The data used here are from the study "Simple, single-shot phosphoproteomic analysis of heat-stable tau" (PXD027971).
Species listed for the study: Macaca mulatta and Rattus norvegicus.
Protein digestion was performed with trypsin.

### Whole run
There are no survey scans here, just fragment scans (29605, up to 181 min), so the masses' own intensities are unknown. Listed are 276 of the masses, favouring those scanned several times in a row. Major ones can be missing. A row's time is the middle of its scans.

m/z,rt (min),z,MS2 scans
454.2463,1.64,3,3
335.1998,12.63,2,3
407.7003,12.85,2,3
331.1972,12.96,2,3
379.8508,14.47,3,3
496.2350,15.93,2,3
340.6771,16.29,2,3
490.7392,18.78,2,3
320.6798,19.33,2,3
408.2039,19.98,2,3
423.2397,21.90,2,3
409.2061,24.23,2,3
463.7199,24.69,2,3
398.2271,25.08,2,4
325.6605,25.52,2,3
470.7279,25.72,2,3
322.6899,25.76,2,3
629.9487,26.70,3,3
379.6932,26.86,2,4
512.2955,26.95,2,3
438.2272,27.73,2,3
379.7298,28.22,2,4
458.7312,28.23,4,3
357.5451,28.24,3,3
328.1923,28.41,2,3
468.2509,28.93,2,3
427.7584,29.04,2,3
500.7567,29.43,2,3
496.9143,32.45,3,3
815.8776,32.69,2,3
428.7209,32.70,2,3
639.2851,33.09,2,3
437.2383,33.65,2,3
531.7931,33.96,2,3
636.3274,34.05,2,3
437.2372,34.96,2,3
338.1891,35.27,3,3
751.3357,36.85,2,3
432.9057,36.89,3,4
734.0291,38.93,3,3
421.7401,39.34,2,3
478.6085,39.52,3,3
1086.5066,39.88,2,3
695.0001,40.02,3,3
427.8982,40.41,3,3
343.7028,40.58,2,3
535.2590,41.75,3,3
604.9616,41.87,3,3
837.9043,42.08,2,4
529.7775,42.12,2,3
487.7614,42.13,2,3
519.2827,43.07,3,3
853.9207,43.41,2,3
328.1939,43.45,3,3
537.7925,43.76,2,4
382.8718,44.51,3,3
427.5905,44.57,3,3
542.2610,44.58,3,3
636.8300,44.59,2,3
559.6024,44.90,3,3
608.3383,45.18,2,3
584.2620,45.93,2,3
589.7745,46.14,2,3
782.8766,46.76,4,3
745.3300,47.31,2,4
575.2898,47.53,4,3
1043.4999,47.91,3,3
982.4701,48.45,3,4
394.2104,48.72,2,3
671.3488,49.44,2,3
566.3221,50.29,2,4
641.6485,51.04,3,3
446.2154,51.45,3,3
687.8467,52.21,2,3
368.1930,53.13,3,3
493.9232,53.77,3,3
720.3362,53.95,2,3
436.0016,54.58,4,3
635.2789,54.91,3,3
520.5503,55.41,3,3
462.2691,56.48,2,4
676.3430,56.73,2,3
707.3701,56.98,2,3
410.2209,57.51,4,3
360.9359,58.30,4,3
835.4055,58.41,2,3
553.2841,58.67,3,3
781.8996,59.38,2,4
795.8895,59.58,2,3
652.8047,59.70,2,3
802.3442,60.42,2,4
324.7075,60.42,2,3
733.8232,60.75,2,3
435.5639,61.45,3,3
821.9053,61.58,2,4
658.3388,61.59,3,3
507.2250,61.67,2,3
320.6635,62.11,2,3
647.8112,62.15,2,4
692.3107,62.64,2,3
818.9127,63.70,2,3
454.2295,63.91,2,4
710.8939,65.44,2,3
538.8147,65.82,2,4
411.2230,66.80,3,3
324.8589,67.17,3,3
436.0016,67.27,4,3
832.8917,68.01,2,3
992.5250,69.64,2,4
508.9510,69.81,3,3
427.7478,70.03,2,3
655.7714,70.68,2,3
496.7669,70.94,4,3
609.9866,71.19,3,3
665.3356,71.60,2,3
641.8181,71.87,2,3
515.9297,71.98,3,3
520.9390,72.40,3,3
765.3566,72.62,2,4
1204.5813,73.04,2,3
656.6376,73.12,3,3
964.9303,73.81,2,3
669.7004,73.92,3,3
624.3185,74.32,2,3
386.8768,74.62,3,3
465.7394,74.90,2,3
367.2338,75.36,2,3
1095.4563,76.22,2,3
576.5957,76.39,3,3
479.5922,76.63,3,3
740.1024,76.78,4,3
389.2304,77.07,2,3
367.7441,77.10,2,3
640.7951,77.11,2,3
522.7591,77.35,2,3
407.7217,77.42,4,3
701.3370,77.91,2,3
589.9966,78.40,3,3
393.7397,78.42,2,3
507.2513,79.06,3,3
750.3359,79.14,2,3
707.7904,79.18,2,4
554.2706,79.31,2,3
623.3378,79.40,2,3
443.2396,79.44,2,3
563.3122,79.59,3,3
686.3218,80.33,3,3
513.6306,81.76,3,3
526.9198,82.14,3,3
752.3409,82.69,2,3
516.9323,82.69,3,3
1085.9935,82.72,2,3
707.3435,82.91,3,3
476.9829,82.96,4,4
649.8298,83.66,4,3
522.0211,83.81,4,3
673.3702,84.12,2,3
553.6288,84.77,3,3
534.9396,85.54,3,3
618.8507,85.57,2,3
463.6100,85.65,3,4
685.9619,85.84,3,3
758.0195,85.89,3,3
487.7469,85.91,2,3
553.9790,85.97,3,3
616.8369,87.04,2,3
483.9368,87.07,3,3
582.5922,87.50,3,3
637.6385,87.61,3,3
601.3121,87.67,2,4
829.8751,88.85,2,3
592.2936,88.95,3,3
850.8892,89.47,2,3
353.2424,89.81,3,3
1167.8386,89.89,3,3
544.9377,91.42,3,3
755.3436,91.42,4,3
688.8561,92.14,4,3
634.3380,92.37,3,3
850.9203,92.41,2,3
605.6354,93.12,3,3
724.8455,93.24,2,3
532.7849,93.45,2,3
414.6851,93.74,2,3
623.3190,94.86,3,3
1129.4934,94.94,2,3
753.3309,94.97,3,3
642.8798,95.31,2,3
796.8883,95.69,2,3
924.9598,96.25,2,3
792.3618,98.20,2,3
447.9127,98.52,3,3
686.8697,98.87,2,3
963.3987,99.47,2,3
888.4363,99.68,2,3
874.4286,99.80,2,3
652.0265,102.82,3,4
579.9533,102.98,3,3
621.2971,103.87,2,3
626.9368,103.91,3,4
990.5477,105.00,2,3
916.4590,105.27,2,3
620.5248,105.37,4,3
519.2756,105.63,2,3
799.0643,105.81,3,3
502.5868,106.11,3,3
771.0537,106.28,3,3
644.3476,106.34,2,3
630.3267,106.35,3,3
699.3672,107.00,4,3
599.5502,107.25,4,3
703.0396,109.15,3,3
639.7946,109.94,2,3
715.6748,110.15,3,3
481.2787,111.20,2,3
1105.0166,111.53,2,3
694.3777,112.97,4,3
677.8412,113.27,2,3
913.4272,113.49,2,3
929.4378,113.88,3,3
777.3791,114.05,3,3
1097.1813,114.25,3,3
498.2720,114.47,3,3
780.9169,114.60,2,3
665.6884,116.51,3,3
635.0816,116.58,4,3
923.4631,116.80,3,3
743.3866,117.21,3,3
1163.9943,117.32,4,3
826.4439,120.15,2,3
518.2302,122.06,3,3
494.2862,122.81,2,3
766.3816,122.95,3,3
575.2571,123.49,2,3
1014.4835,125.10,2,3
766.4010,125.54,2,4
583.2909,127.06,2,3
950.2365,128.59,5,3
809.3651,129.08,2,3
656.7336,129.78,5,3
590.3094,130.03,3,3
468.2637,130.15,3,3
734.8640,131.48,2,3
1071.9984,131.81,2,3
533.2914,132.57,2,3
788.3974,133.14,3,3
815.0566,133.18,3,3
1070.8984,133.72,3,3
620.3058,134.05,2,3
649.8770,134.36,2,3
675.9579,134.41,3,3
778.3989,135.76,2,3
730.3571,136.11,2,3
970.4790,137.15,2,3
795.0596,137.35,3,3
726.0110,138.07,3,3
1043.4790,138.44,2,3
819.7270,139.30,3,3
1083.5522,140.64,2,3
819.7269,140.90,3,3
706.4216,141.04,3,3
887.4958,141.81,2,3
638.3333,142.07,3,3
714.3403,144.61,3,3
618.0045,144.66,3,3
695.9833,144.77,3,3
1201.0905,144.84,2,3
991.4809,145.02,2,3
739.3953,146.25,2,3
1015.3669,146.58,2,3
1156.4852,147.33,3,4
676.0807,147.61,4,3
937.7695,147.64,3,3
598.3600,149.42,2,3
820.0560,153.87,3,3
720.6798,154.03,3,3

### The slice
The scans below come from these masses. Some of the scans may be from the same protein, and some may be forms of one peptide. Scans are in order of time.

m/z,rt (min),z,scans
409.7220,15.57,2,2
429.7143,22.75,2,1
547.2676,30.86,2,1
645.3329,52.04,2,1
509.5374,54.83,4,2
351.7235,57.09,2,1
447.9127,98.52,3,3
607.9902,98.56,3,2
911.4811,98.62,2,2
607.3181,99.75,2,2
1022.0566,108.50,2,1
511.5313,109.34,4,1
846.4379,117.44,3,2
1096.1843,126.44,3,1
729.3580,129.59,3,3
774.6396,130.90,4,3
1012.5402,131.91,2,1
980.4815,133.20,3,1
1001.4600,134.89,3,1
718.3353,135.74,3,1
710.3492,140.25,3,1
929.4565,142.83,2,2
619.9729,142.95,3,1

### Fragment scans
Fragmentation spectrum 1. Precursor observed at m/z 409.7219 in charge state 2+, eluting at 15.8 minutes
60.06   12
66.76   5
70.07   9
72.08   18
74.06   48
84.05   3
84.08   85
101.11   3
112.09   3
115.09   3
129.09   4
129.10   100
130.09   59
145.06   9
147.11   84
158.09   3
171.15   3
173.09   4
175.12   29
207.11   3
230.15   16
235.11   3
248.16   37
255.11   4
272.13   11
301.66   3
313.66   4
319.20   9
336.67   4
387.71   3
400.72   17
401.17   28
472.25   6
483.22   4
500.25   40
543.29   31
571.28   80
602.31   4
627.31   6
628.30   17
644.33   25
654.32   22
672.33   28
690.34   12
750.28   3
Fragment annotation:
74.06	imm(T)
84.05	imm(E-H2O)
84.08	imm(K-NH3)
101.11	a1
129.10	y1-H2O
130.09	y1-NH3
147.11	y1
173.09	AT internal
230.15	y2-H2O
248.16	y2
319.20	y3
336.67	b7^2+
400.72	prec-H2O^2+
472.25	a5
483.22	b5-NH3
500.25	b5
543.29	a6
571.28	b6
644.33	a7
654.32	b7-H2O
672.33	b7
690.34	y7
Best candidate: KGANEATK
Confidence: 95%
Alternative assignments: none
Protein: NHP2-like protein 1 (Snu13, P55770, Rattus norvegicus)

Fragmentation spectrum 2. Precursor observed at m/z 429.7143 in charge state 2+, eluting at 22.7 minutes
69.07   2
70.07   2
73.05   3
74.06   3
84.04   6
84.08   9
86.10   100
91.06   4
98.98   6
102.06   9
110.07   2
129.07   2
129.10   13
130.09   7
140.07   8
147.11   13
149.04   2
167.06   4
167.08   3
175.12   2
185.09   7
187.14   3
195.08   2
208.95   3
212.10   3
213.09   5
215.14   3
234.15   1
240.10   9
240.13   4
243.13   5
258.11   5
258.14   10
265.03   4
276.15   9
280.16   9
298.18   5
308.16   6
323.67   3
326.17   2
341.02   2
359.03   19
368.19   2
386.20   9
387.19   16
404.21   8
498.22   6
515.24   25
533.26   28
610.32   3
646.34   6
Fragment annotation:
70.07	imm(P)
84.04	imm(E-H2O)
84.08	imm(K-NH3)
86.10	imm(L/I)
102.06	imm(E)
129.10	y1-H2O
130.09	y1-NH3
147.11	y1
185.09	a2
195.08	b2-H2O
213.09	b2
215.14	LE-CO internal
240.10	EQ-H2O internal
243.13	LE internal
258.11	EQ internal
258.14	y2-NH3
298.18	a3
308.16	b3-H2O
323.67	y5^2+
326.17	b3
386.20	y3-H2O
387.19	y3-NH3
404.21	y3
515.24	y4-H2O
533.26	y4
646.34	y5
Best candidate: PDLEEQK
Confidence: 60%
Alternative assignments: none

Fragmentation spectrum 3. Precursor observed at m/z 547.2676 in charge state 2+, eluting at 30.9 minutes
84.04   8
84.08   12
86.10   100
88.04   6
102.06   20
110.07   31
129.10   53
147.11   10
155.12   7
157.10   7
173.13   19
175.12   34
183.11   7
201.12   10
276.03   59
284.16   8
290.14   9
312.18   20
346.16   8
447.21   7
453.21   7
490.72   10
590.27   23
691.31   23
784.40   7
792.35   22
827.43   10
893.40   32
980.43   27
Fragment annotation:
86.10	imm(L/I)
110.07	imm(H)
173.13	a2
175.12	y1
183.11	b2-H2O
201.12	b2
284.16	b3-H2O
290.14	y2
346.16	y5^2+
447.21	y7^2+
453.21	y3
490.72	y8^2+
590.27	y4
691.31	y5
792.35	y6
893.40	y7
980.43	y8
Best candidate: ISTTTHYN(deam)R
Confidence: 99%
Alternative assignments: none
Protein: Receptor-type tyrosine-protein phosphatase zeta (PTPRZ1, F7DJJ9)

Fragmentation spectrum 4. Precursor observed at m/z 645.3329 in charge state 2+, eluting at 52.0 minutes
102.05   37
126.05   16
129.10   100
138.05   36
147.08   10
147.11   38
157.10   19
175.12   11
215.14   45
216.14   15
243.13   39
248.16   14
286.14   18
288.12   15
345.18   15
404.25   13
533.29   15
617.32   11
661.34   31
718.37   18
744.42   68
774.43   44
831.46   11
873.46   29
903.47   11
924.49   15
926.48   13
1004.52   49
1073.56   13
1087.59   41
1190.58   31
Fragment annotation:
102.05	imm(E)
129.10	a2
147.11	y1
157.10	b2
215.14	EL-CO internal
243.13	EL internal
248.16	y2
286.14	b3
288.12	GET internal
404.25	y4
533.29	y5
661.34	y6
774.43	y7
903.47	y8
1004.52	y9
1190.58	y11
Best candidate: VGETELQEGVTK
Confidence: 99%
Alternative assignments: none
Protein: Biorientation of chromosomes in cell division 1 like 1 (BOD1L1, A0A1D5QXB9)

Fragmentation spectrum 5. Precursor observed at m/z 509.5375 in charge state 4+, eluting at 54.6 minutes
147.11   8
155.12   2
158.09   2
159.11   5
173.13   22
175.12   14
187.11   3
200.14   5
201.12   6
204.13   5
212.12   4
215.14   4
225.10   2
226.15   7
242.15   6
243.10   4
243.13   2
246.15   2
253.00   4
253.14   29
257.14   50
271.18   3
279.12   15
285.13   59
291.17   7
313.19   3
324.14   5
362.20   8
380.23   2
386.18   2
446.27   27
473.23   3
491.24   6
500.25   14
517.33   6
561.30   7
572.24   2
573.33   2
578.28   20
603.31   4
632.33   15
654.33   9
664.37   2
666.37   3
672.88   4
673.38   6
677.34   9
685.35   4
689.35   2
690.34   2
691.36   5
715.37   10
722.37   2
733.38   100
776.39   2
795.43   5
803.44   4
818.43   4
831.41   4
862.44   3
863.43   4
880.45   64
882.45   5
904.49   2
Fragment annotation:
147.11	y1
187.11	y2-NH3
204.13	y2
242.15	b2
291.17	y3
313.19	b3
362.20	y4
473.23	y5-H2O
491.24	y5
578.28	y6
664.37	b12-NH3^2+
672.88	b12^2+
673.38	b12^2+ isotope
685.35	y13^2+
691.36	y7
Best candidate: IQAKPKPKPNQNLSEASGK
Confidence: 90%
Alternative assignments: none
Protein: N-deacetylase and N-sulfotransferase 1 (NDST1, F6PL92)

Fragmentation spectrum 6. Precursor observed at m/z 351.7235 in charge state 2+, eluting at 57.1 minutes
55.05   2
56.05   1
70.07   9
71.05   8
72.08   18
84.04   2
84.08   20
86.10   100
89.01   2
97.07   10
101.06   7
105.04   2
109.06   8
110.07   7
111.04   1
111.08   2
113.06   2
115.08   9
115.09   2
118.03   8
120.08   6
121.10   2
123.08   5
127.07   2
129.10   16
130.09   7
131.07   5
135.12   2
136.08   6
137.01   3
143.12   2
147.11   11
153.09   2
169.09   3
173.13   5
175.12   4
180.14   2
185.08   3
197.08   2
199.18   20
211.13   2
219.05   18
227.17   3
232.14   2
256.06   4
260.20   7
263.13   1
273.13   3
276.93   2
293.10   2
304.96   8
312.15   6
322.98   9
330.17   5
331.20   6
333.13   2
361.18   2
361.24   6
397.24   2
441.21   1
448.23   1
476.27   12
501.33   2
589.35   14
Fragment annotation: no ion series assigned
Best candidate: unidentified

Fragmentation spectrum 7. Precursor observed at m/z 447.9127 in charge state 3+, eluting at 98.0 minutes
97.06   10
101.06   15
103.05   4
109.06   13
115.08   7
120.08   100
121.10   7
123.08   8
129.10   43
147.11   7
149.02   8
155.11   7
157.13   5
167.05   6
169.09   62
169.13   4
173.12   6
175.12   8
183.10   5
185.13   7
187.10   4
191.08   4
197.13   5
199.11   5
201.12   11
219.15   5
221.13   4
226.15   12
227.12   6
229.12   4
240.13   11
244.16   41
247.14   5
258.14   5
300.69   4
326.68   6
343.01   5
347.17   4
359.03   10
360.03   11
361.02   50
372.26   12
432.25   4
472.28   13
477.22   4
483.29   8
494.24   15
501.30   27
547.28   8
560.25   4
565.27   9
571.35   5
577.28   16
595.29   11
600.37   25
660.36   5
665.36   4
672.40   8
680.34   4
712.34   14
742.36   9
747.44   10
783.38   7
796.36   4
Fragment annotation:
120.08	imm(F)
129.10	y1-H2O
147.11	y1
199.11	b2-NH3
226.15	y2-H2O
244.16	y2
300.69	y5^2+
347.17	b3
372.26	y3
477.22	b4-NH3
483.29	y4-H2O
494.24	b4
501.30	y4
577.28	b5-H2O
595.29	b5
600.37	y5
742.36	b6
747.44	y6
Best candidate: KSMFTFVEKPK
Confidence: 99%
Alternative assignments: none
Protein: N-deacetylase and N-sulfotransferase 1 (NDST1, F6PL92)

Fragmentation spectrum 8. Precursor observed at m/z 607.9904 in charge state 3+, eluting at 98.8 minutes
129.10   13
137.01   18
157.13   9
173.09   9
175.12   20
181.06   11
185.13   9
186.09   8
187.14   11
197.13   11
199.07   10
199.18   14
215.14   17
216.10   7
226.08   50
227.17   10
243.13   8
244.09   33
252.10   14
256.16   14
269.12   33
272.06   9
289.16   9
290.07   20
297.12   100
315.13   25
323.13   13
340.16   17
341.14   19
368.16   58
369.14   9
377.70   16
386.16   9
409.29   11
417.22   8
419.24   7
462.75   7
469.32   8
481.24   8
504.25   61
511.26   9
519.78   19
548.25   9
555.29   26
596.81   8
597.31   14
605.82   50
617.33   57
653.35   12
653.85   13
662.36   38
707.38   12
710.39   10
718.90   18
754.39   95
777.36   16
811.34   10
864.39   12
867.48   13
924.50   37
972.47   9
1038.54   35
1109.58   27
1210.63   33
Fragment annotation:
157.13	AL-CO internal
173.09	TA internal
175.12	y1
185.13	AL internal
186.09	NA internal
187.14	LT-CO internal
197.13	LT-H2O internal
199.18	LL-CO internal
215.14	LT internal
216.10	a2
226.08	b2-H2O
227.17	LL internal
244.09	b2
256.16	AAL internal
289.16	y2
297.12	b3-H2O
315.13	b3
368.16	b4-H2O
369.14	b4-NH3
377.70	y6^2+
386.16	b4
417.22	y3
462.75	y8^2+
481.24	b5-H2O
504.25	y4
511.26	y9-NH3^2+
519.78	y9^2+
555.29	y10^2+
596.81	y11-H2O^2+
597.31	y11-NH3^2+
605.82	y11^2+
617.33	y5
653.35	y12-H2O^2+
653.85	y12-NH3^2+
662.36	y12^2+
710.39	y13-NH3^2+
718.90	y13^2+
754.39	y6
867.48	y7
924.50	y8
1038.54	y9
1109.58	y10
1210.63	y11
Best candidate: ENAALLTANGLHLSQNR
Confidence: 99%
Alternative assignments: none
Protein: N-deacetylase and N-sulfotransferase 1 (NDST1, F6PL92)

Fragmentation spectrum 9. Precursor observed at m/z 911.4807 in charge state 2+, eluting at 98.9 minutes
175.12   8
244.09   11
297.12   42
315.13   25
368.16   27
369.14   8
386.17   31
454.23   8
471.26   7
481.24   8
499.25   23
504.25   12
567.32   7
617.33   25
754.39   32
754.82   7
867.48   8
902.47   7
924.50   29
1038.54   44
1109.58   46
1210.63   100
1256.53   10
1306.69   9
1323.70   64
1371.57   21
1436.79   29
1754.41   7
Same neutral mass as scan 8, in a different charge state and at about the same time. Shared peaks include that scan's y4, y5, y6, y7, y8, y9, y10 and y11.
Fragment annotation:
175.12	y1
244.09	b2
297.12	b3-H2O
315.13	b3
368.16	b4-H2O
369.14	b4-NH3
386.17	b4
471.26	a5
481.24	b5-H2O
499.25	b5
504.25	y4
617.33	y5
754.39	y6
867.48	y7
902.47	prec-H2O^2+
924.50	y8
1038.54	y9
1109.58	y10
1210.63	y11
1306.69	y12-NH3
1323.70	y12
1436.79	y13
Best candidate: ENAALLTANGLHLSQNR
Confidence: 99%
Alternative assignments: none
Protein: N-deacetylase and N-sulfotransferase 1 (NDST1, F6PL92)

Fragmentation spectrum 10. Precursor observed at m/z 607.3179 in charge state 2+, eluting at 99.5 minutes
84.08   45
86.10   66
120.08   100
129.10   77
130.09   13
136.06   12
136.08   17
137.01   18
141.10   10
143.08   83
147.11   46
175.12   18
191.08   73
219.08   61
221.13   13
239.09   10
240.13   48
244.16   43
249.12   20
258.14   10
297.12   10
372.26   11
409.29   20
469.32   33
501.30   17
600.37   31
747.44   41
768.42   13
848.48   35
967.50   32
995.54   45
Relative to scan 7, this peptide measures about 128.10 Da lighter. Recurring here: that scan's y1, y2, y3, y4, y5 and y6. Moved by the same mass: scan 7's b3 to 219.08 (b2 here).
Fragment annotation:
84.08	imm(K-NH3)
120.08	imm(F)
129.10	y1-H2O
130.09	y1-NH3
147.11	y1
191.08	a2
219.08	b2
221.13	FT-CO internal
240.13	EK-H2O internal
244.16	y2
249.12	FT internal
258.14	EK internal
372.26	y3
501.30	y4
600.37	y5
747.44	y6
848.48	y7
995.54	y8
Best candidate: SMFTFVEKPK
Confidence: 99%
Alternative assignments: none
Protein: N-deacetylase and N-sulfotransferase 1 (NDST1, F6PL92)

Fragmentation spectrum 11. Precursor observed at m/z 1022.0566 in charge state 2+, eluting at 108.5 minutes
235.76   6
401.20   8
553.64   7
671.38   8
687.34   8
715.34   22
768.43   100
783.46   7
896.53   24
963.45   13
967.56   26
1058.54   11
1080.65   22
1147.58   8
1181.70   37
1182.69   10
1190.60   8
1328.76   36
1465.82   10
Fragment annotation:
671.38	y6
687.34	a6
715.34	b6
768.43	y7
896.53	y8
963.45	b8
967.56	y9
1058.54	b9-H2O
1080.65	y10
1147.58	b10
1181.70	y11
1328.76	y12
1465.82	y13
Best candidate: VYSEVHFTLAKPPSVVNR
Confidence: 90%
Alternative assignments: none
Protein: N-deacetylase and N-sulfotransferase 1 (NDST1, F6PL92)

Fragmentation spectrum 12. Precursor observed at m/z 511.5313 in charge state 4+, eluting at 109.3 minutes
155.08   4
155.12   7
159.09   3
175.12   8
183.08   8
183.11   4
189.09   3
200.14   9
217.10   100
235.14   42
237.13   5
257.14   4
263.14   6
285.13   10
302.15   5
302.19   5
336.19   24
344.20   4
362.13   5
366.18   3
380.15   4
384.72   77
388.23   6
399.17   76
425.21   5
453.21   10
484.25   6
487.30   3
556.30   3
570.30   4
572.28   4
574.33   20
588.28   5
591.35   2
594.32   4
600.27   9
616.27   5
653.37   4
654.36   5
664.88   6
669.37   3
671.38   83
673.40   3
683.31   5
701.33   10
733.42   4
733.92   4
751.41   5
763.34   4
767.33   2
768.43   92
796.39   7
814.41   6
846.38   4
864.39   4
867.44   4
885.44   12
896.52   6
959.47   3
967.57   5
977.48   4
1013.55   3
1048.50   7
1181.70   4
Same neutral mass as scan 11, at another charge. The peaks in common include that scan's y6, y7, y8, y9 and y11.
Fragment annotation:
175.12	y1
200.14	AK internal
235.14	a2
237.13	VH internal
257.14	HF-CO internal
263.14	b2
285.13	HF internal
336.19	y6^2+
362.13	YSE-H2O internal
366.18	EVH internal
380.15	YSE internal
384.72	y7^2+
388.23	y3
453.21	SEVH internal
487.30	y4
574.33	y5
591.35	y11^2+
594.32	y16^3+
653.37	y6-H2O
654.36	y6-NH3
664.88	y12^2+
671.38	y6
733.42	y13^2+
733.92	y13^2+ isotope
751.41	y7-NH3
768.43	y7
896.52	y8
967.57	y9
1181.70	y11
Best candidate: VYSEVHFTLAKPPSVVNR
Confidence: 99%
Alternative assignments: none
Protein: N-deacetylase and N-sulfotransferase 1 (NDST1, F6PL92)

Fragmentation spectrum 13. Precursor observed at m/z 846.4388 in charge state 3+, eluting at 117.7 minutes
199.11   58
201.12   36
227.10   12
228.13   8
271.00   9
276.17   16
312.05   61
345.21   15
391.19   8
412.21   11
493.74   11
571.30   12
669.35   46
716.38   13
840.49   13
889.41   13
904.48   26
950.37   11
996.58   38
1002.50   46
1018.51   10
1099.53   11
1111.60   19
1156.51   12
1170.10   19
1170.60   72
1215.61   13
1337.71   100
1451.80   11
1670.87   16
Fragment annotation:
199.11	b2
201.12	SL internal
227.10	PE internal
345.21	y3
571.30	y5
840.49	y7
904.48	y16^2+
996.58	y9
1111.60	y10
1170.10	y21^2+
1337.71	y12
1670.87	y15
Best candidate: TPPASLYHGYLPEN(deam)GVLRPEPTK
Confidence: 90%
Alternative assignments: none
Protein: N-deacetylase and N-sulfotransferase 1 (NDST1, F6PL92)

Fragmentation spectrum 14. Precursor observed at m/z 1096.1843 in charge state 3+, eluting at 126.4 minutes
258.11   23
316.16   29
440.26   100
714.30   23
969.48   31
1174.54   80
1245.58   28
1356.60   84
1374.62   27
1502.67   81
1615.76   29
Fragment annotation:
258.11	Q(deam)Q internal
316.16	PFA internal
440.26	y4
714.30	b6
969.48	b9
1174.54	y10
1245.58	y11
1356.60	b12
1374.62	y12
1502.67	y14
1615.76	y15
Best candidate: QRDQGEVGVEEEPFALGAEASNFQ(deam)QEPAPR
Confidence: 30%
Alternative assignments: QRDQGEVGVEEEPFALGAEASNFQQ(deam)EPAPR (30%); QRDQGEVGVEEEPFALGAEASN(deam)FQQEPAPR (25%)
The site of the modification is ambiguous.
Protein: N-deacetylase and N-sulfotransferase 1 (NDST1, F6PL92)

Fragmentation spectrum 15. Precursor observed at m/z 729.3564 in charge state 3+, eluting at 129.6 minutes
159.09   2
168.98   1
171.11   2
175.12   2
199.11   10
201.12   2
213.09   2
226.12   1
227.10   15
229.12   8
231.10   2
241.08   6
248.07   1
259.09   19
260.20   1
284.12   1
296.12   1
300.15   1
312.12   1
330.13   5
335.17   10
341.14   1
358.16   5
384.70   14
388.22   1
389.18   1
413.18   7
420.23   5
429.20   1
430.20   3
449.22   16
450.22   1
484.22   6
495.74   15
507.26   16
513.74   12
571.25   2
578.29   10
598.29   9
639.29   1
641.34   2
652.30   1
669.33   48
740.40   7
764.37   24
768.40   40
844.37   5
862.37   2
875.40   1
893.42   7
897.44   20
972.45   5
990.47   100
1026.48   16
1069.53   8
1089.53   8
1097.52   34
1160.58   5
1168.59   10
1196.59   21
Fragment annotation:
159.09	imm(W)
171.11	AV internal
199.11	PE-CO internal
201.12	VE-CO internal
227.10	PE internal
229.12	VE internal
231.10	EE-CO internal
241.08	EE-H2O internal
248.07	SC(cam) internal
259.09	EE internal
260.20	y2
300.15	AVE internal
330.13	EEA internal
335.17	b7^2+
358.16	VEE internal
384.70	b8^2+
413.18	b4-NH3
420.23	y3
429.20	AVEE internal
430.20	b4
449.22	b9^2+
484.22	PEWA internal
495.74	y8^2+
507.26	y4
513.74	b10^2+
571.25	PEWAS internal
578.29	y5
598.29	b6
641.34	a7
652.30	b7-NH3
669.33	b7
740.40	a8
764.37	y6
768.40	b8
875.40	y7-H2O
893.42	y7
897.44	b9
972.45	y8-H2O
990.47	y8
1026.48	b10
1089.53	y9
1097.52	b11
1160.58	y10
1168.59	a12
1196.59	b12
Best candidate: DRASPAAVEEAVPEWASC(cam)LK
Confidence: 99%
Alternative assignments: none
Protein: N-deacetylase and N-sulfotransferase 1 (NDST1, F6PL92)

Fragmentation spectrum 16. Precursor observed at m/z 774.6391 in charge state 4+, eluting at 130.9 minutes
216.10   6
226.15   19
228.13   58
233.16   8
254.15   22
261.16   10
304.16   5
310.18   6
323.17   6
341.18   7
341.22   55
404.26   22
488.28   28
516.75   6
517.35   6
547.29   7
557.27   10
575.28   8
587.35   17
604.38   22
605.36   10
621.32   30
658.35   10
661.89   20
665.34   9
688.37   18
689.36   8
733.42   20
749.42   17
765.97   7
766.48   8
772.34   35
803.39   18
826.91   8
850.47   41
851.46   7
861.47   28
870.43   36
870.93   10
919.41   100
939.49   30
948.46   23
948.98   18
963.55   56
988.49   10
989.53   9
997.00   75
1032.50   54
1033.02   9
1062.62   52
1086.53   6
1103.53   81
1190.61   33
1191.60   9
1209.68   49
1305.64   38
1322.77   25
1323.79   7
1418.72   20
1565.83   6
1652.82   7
Fragment annotation:
216.10	NT internal
226.15	b2
233.16	FL-CO internal
254.15	PGV internal
261.16	FL internal
341.18	PGVS internal
404.26	y3
516.75	b9^2+
517.35	y4
575.28	PGVSSF internal
587.35	y5-NH3
604.38	y5
733.42	y6
772.34	b7
826.91	y14^2+
861.47	y7
870.43	y15^2+
919.41	b8
948.46	y17^2+
988.49	y18-NH3^2+
989.53	y8
1032.50	b9
1103.53	b10
1190.61	y10
1305.64	y11
1418.72	y12
1652.82	y14
Best candidate: KPSENTDFLAPGVSSFIDSNQQESITKR
Confidence: 99%
Alternative assignments: none
Protein: SPARC-like protein 1 (SPARCL1, F6R2E7)

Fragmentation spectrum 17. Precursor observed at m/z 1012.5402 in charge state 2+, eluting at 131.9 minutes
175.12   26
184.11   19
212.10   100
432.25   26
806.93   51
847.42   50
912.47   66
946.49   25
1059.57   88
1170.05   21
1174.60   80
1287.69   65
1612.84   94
Fragment annotation:
175.12	y1
184.11	PN-CO internal
212.10	PN internal
432.25	y3
806.93	y14^2+
847.42	y7
912.47	y16^2+
946.49	y8
1059.57	y9
1174.60	y10
1287.69	y11
1612.84	y14
Best candidate: VTPNPDLLDLVQTADEKR
Confidence: 99%
Alternative assignments: none
Protein: N-deacetylase and N-sulfotransferase 1 (NDST1, F6PL92)

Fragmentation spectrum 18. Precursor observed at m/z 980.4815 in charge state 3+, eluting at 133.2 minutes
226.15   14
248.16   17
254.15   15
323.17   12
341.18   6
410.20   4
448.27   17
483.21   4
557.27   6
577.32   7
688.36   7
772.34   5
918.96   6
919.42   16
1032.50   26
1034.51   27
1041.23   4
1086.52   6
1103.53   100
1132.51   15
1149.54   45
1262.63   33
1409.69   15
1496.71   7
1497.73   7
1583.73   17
Relative to scan 16, the neutral mass is about 156.10 Da lighter. Shared peaks include scan 16's b2, b7, b8, b9 and b10. Moved by the same mass: that scan's y3 to 248.16 (y2 here), y5 to 448.27 (y4 here), y6 to 577.32 (y5 here), y10 to 1034.51 (y9 here), y11 to 1149.54 (y10 here).
Fragment annotation:
226.15	b2
248.16	y2
254.15	PGV internal
341.18	PGVS internal
448.27	y4
577.32	y5
688.36	y6-NH3
772.34	b7
918.96	y17^2+
919.42	b8
1032.50	b9
1034.51	y9
1086.52	b10-NH3
1103.53	b10
1132.51	y10-NH3
1149.54	y10
1262.63	y11
1409.69	y12
1496.71	y13
1583.73	y14
Best candidate: KPSENTDFLAPGVSSFIDSNQQESITK
Confidence: 99%
Alternative assignments: none
Protein: SPARC-like protein 1 (SPARCL1, F6R2E7)

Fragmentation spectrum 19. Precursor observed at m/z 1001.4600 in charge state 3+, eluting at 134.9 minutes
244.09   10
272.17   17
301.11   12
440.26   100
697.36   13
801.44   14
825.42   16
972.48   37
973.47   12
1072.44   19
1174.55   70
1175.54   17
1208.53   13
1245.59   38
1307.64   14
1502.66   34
Fragment annotation:
244.09	b2
272.17	y2
301.11	b3
440.26	y4
697.36	y6
825.42	y7
972.48	y8
1072.44	b10
1174.55	y10
1245.59	y11
1502.66	y14
Best candidate: DQGEVGVEEEPFALGAEASN(deam)FQQEPAPR
Confidence: 85%
Alternative assignments: none
Protein: N-deacetylase and N-sulfotransferase 1 (NDST1, F6PL92)

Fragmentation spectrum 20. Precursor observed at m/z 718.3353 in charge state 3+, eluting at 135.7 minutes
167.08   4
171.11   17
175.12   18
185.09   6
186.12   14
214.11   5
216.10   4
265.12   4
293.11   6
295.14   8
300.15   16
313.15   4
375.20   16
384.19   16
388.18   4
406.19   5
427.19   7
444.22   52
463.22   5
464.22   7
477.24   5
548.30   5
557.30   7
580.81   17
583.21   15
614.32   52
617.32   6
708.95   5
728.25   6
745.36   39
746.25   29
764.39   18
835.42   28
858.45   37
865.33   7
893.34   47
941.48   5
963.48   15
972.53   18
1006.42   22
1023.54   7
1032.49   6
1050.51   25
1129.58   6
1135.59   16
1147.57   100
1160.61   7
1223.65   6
Fragment annotation:
175.12	y1
185.09	PS internal
216.10	SQ internal
295.14	PSQ-H2O internal
300.15	y5-H2O^2+
313.15	PSQ internal
375.20	y3
384.19	PSQA internal
583.21	b6
617.32	y5
728.25	b7-H2O
764.39	y6
835.42	y7
893.34	b8
963.48	y8
1006.42	b9
1050.51	y9
1147.57	y10
Best candidate: HSAGDDYFIPSQAFLEAER
Confidence: 99%
Alternative assignments: none
Protein: SPARC-like protein 1 (SPARCL1, F6R2E7)
Likely also present: AVEYLLMGIPGDR/2 at m/z 717.38, with b2 171.11, y4 444.22, b4 463.22, y5 557.30, y6 614.32, y7 745.36, y8 858.45

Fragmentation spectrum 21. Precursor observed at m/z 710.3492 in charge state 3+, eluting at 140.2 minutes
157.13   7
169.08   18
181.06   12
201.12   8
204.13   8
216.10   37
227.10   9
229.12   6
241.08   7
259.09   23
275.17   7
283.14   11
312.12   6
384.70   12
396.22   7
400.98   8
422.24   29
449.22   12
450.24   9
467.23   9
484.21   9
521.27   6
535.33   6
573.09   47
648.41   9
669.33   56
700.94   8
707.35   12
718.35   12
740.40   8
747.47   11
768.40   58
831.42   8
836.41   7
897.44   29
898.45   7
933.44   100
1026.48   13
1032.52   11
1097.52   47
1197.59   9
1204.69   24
Relative to scan 15, this peptide measures about 57.02 Da lighter. Shared peaks include that scan's b7, b8, b8^2+, b9, b9^2+, b10 and b11. Shifted by that mass: scan 15's y4 to 450.24, y5 to 521.27, y6 to 707.35, y7 to 836.41, y8 to 933.44.
Fragment annotation:
201.12	VE-CO internal
227.10	PE internal
229.12	VE internal
241.08	EE-H2O internal
259.09	EE internal
384.70	b8^2+
449.22	b9^2+
450.24	y4
467.23	y8^2+
484.21	PEWA internal
521.27	y5
669.33	b7
707.35	y6
768.40	b8
836.41	y7
897.44	b9
933.44	y8
1026.48	b10
1032.52	y9
1097.52	b11
Best candidate: DRASPAAVEEAVPEWASCLK
Confidence: 99%
Alternative assignments: none
Protein: N-deacetylase and N-sulfotransferase 1 (NDST1, F6PL92)

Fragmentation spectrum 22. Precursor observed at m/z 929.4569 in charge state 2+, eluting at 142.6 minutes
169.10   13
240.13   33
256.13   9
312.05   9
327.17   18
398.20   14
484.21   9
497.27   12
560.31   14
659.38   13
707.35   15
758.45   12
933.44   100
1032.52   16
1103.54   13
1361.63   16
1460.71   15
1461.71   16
Against scan 21, the neutral mass is about 271.13 Da lighter. Recurring here: scan 21's y6, y8 and y9. Moved by the same mass: that scan's b7 to 398.20 (b5 here), b8 to 497.27 (b6 here).
Fragment annotation:
169.10	PA internal
240.13	PAA internal
256.13	b3
327.17	b4
398.20	b5
497.27	b6
707.35	y6
933.44	y8
1032.52	y9
1103.54	y10
1361.63	y12
1460.71	y13
1461.71	y13 isotope
Best candidate: ASPAAVEEAVPEWASCLK
Confidence: 90%
Alternative assignments: none
Protein: N-deacetylase and N-sulfotransferase 1 (NDST1, F6PL92)

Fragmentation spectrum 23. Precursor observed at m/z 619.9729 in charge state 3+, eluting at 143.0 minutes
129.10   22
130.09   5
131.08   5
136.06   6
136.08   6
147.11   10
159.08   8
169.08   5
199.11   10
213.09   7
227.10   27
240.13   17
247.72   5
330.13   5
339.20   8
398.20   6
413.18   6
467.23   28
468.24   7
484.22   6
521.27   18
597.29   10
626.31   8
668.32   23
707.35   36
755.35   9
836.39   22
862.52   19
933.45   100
The same neutral mass as scan 22, in a different charge state and at about the same time. Shared peaks include that scan's b5, y6 and y8.
Fragment annotation:
129.10	y1-H2O
130.09	y1-NH3
131.08	a2
147.11	y1
159.08	b2
199.11	PE-CO internal
227.10	PE internal
240.13	PAA internal
330.13	EEA internal
339.20	PAAV internal
398.20	b5
413.18	PEW internal
467.23	y8^2+
468.24	PAAVE internal
484.22	PEWA internal
521.27	y5
597.29	PAAVEE internal
626.31	b7
707.35	y6
755.35	b8
836.39	y7
933.45	y8
Best candidate: ASPAAVEEAVPEWASCLK
Confidence: 99%
Alternative assignments: none
Protein: N-deacetylase and N-sulfotransferase 1 (NDST1, F6PL92)

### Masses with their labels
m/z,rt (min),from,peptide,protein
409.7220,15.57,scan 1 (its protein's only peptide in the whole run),KGANEATK,Snu13 (rests on one peptide)
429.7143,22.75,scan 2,PDLEEQK (uncertain),-
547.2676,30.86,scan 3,ISTTTHYN(deam)R,PTPRZ1
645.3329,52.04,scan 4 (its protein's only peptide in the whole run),VGETELQEGVTK,BOD1L1 (rests on one peptide)
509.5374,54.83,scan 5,IQAKPKPKPNQNLSEASGK,NDST1
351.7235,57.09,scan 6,not assigned,-
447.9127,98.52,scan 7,KSMFTFVEKPK,NDST1
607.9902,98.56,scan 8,ENAALLTANGLHLSQNR,NDST1
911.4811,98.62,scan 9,ENAALLTANGLHLSQNR,NDST1
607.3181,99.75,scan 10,SMFTFVEKPK,NDST1
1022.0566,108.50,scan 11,VYSEVHFTLAKPPSVVNR,NDST1
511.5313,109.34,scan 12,VYSEVHFTLAKPPSVVNR,NDST1
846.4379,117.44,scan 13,TPPASLYHGYLPEN(deam)GVLRPEPTK,NDST1
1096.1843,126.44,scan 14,QRDQGEVGVEEEPFALGAEASNFQ(deam)QEPAPR (site uncertain),NDST1
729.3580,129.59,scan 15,DRASPAAVEEAVPEWASC(cam)LK,NDST1
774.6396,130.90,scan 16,KPSENTDFLAPGVSSFIDSNQQESITKR,SPARCL1
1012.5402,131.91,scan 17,VTPNPDLLDLVQTADEKR,NDST1
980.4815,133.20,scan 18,KPSENTDFLAPGVSSFIDSNQQESITK,SPARCL1
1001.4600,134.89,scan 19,DQGEVGVEEEPFALGAEASN(deam)FQQEPAPR,NDST1
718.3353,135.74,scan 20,HSAGDDYFIPSQAFLEAER,SPARCL1
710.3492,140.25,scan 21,DRASPAAVEEAVPEWASCLK,NDST1
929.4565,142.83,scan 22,ASPAAVEEAVPEWASCLK,NDST1
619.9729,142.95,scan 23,ASPAAVEEAVPEWASCLK,NDST1

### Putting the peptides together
- Scans 5, 7, 8, 9, 10, 11, 12, 13, 14, 15, 17, 19, 21, 22 and 23: 11 peptides of N-deacetylase and N-sulfotransferase 1 (NDST1, F6PL92). These scans cover residues 276-292, 465-482, 622-650, 652-701, 705-723 and 783-805 of its 1141 residues.
- Scans 16, 18 and 20: 3 peptides of SPARC-like protein 1 (SPARCL1, F6R2E7). These scans cover residues 133-160 and 352-370 of its 673 residues.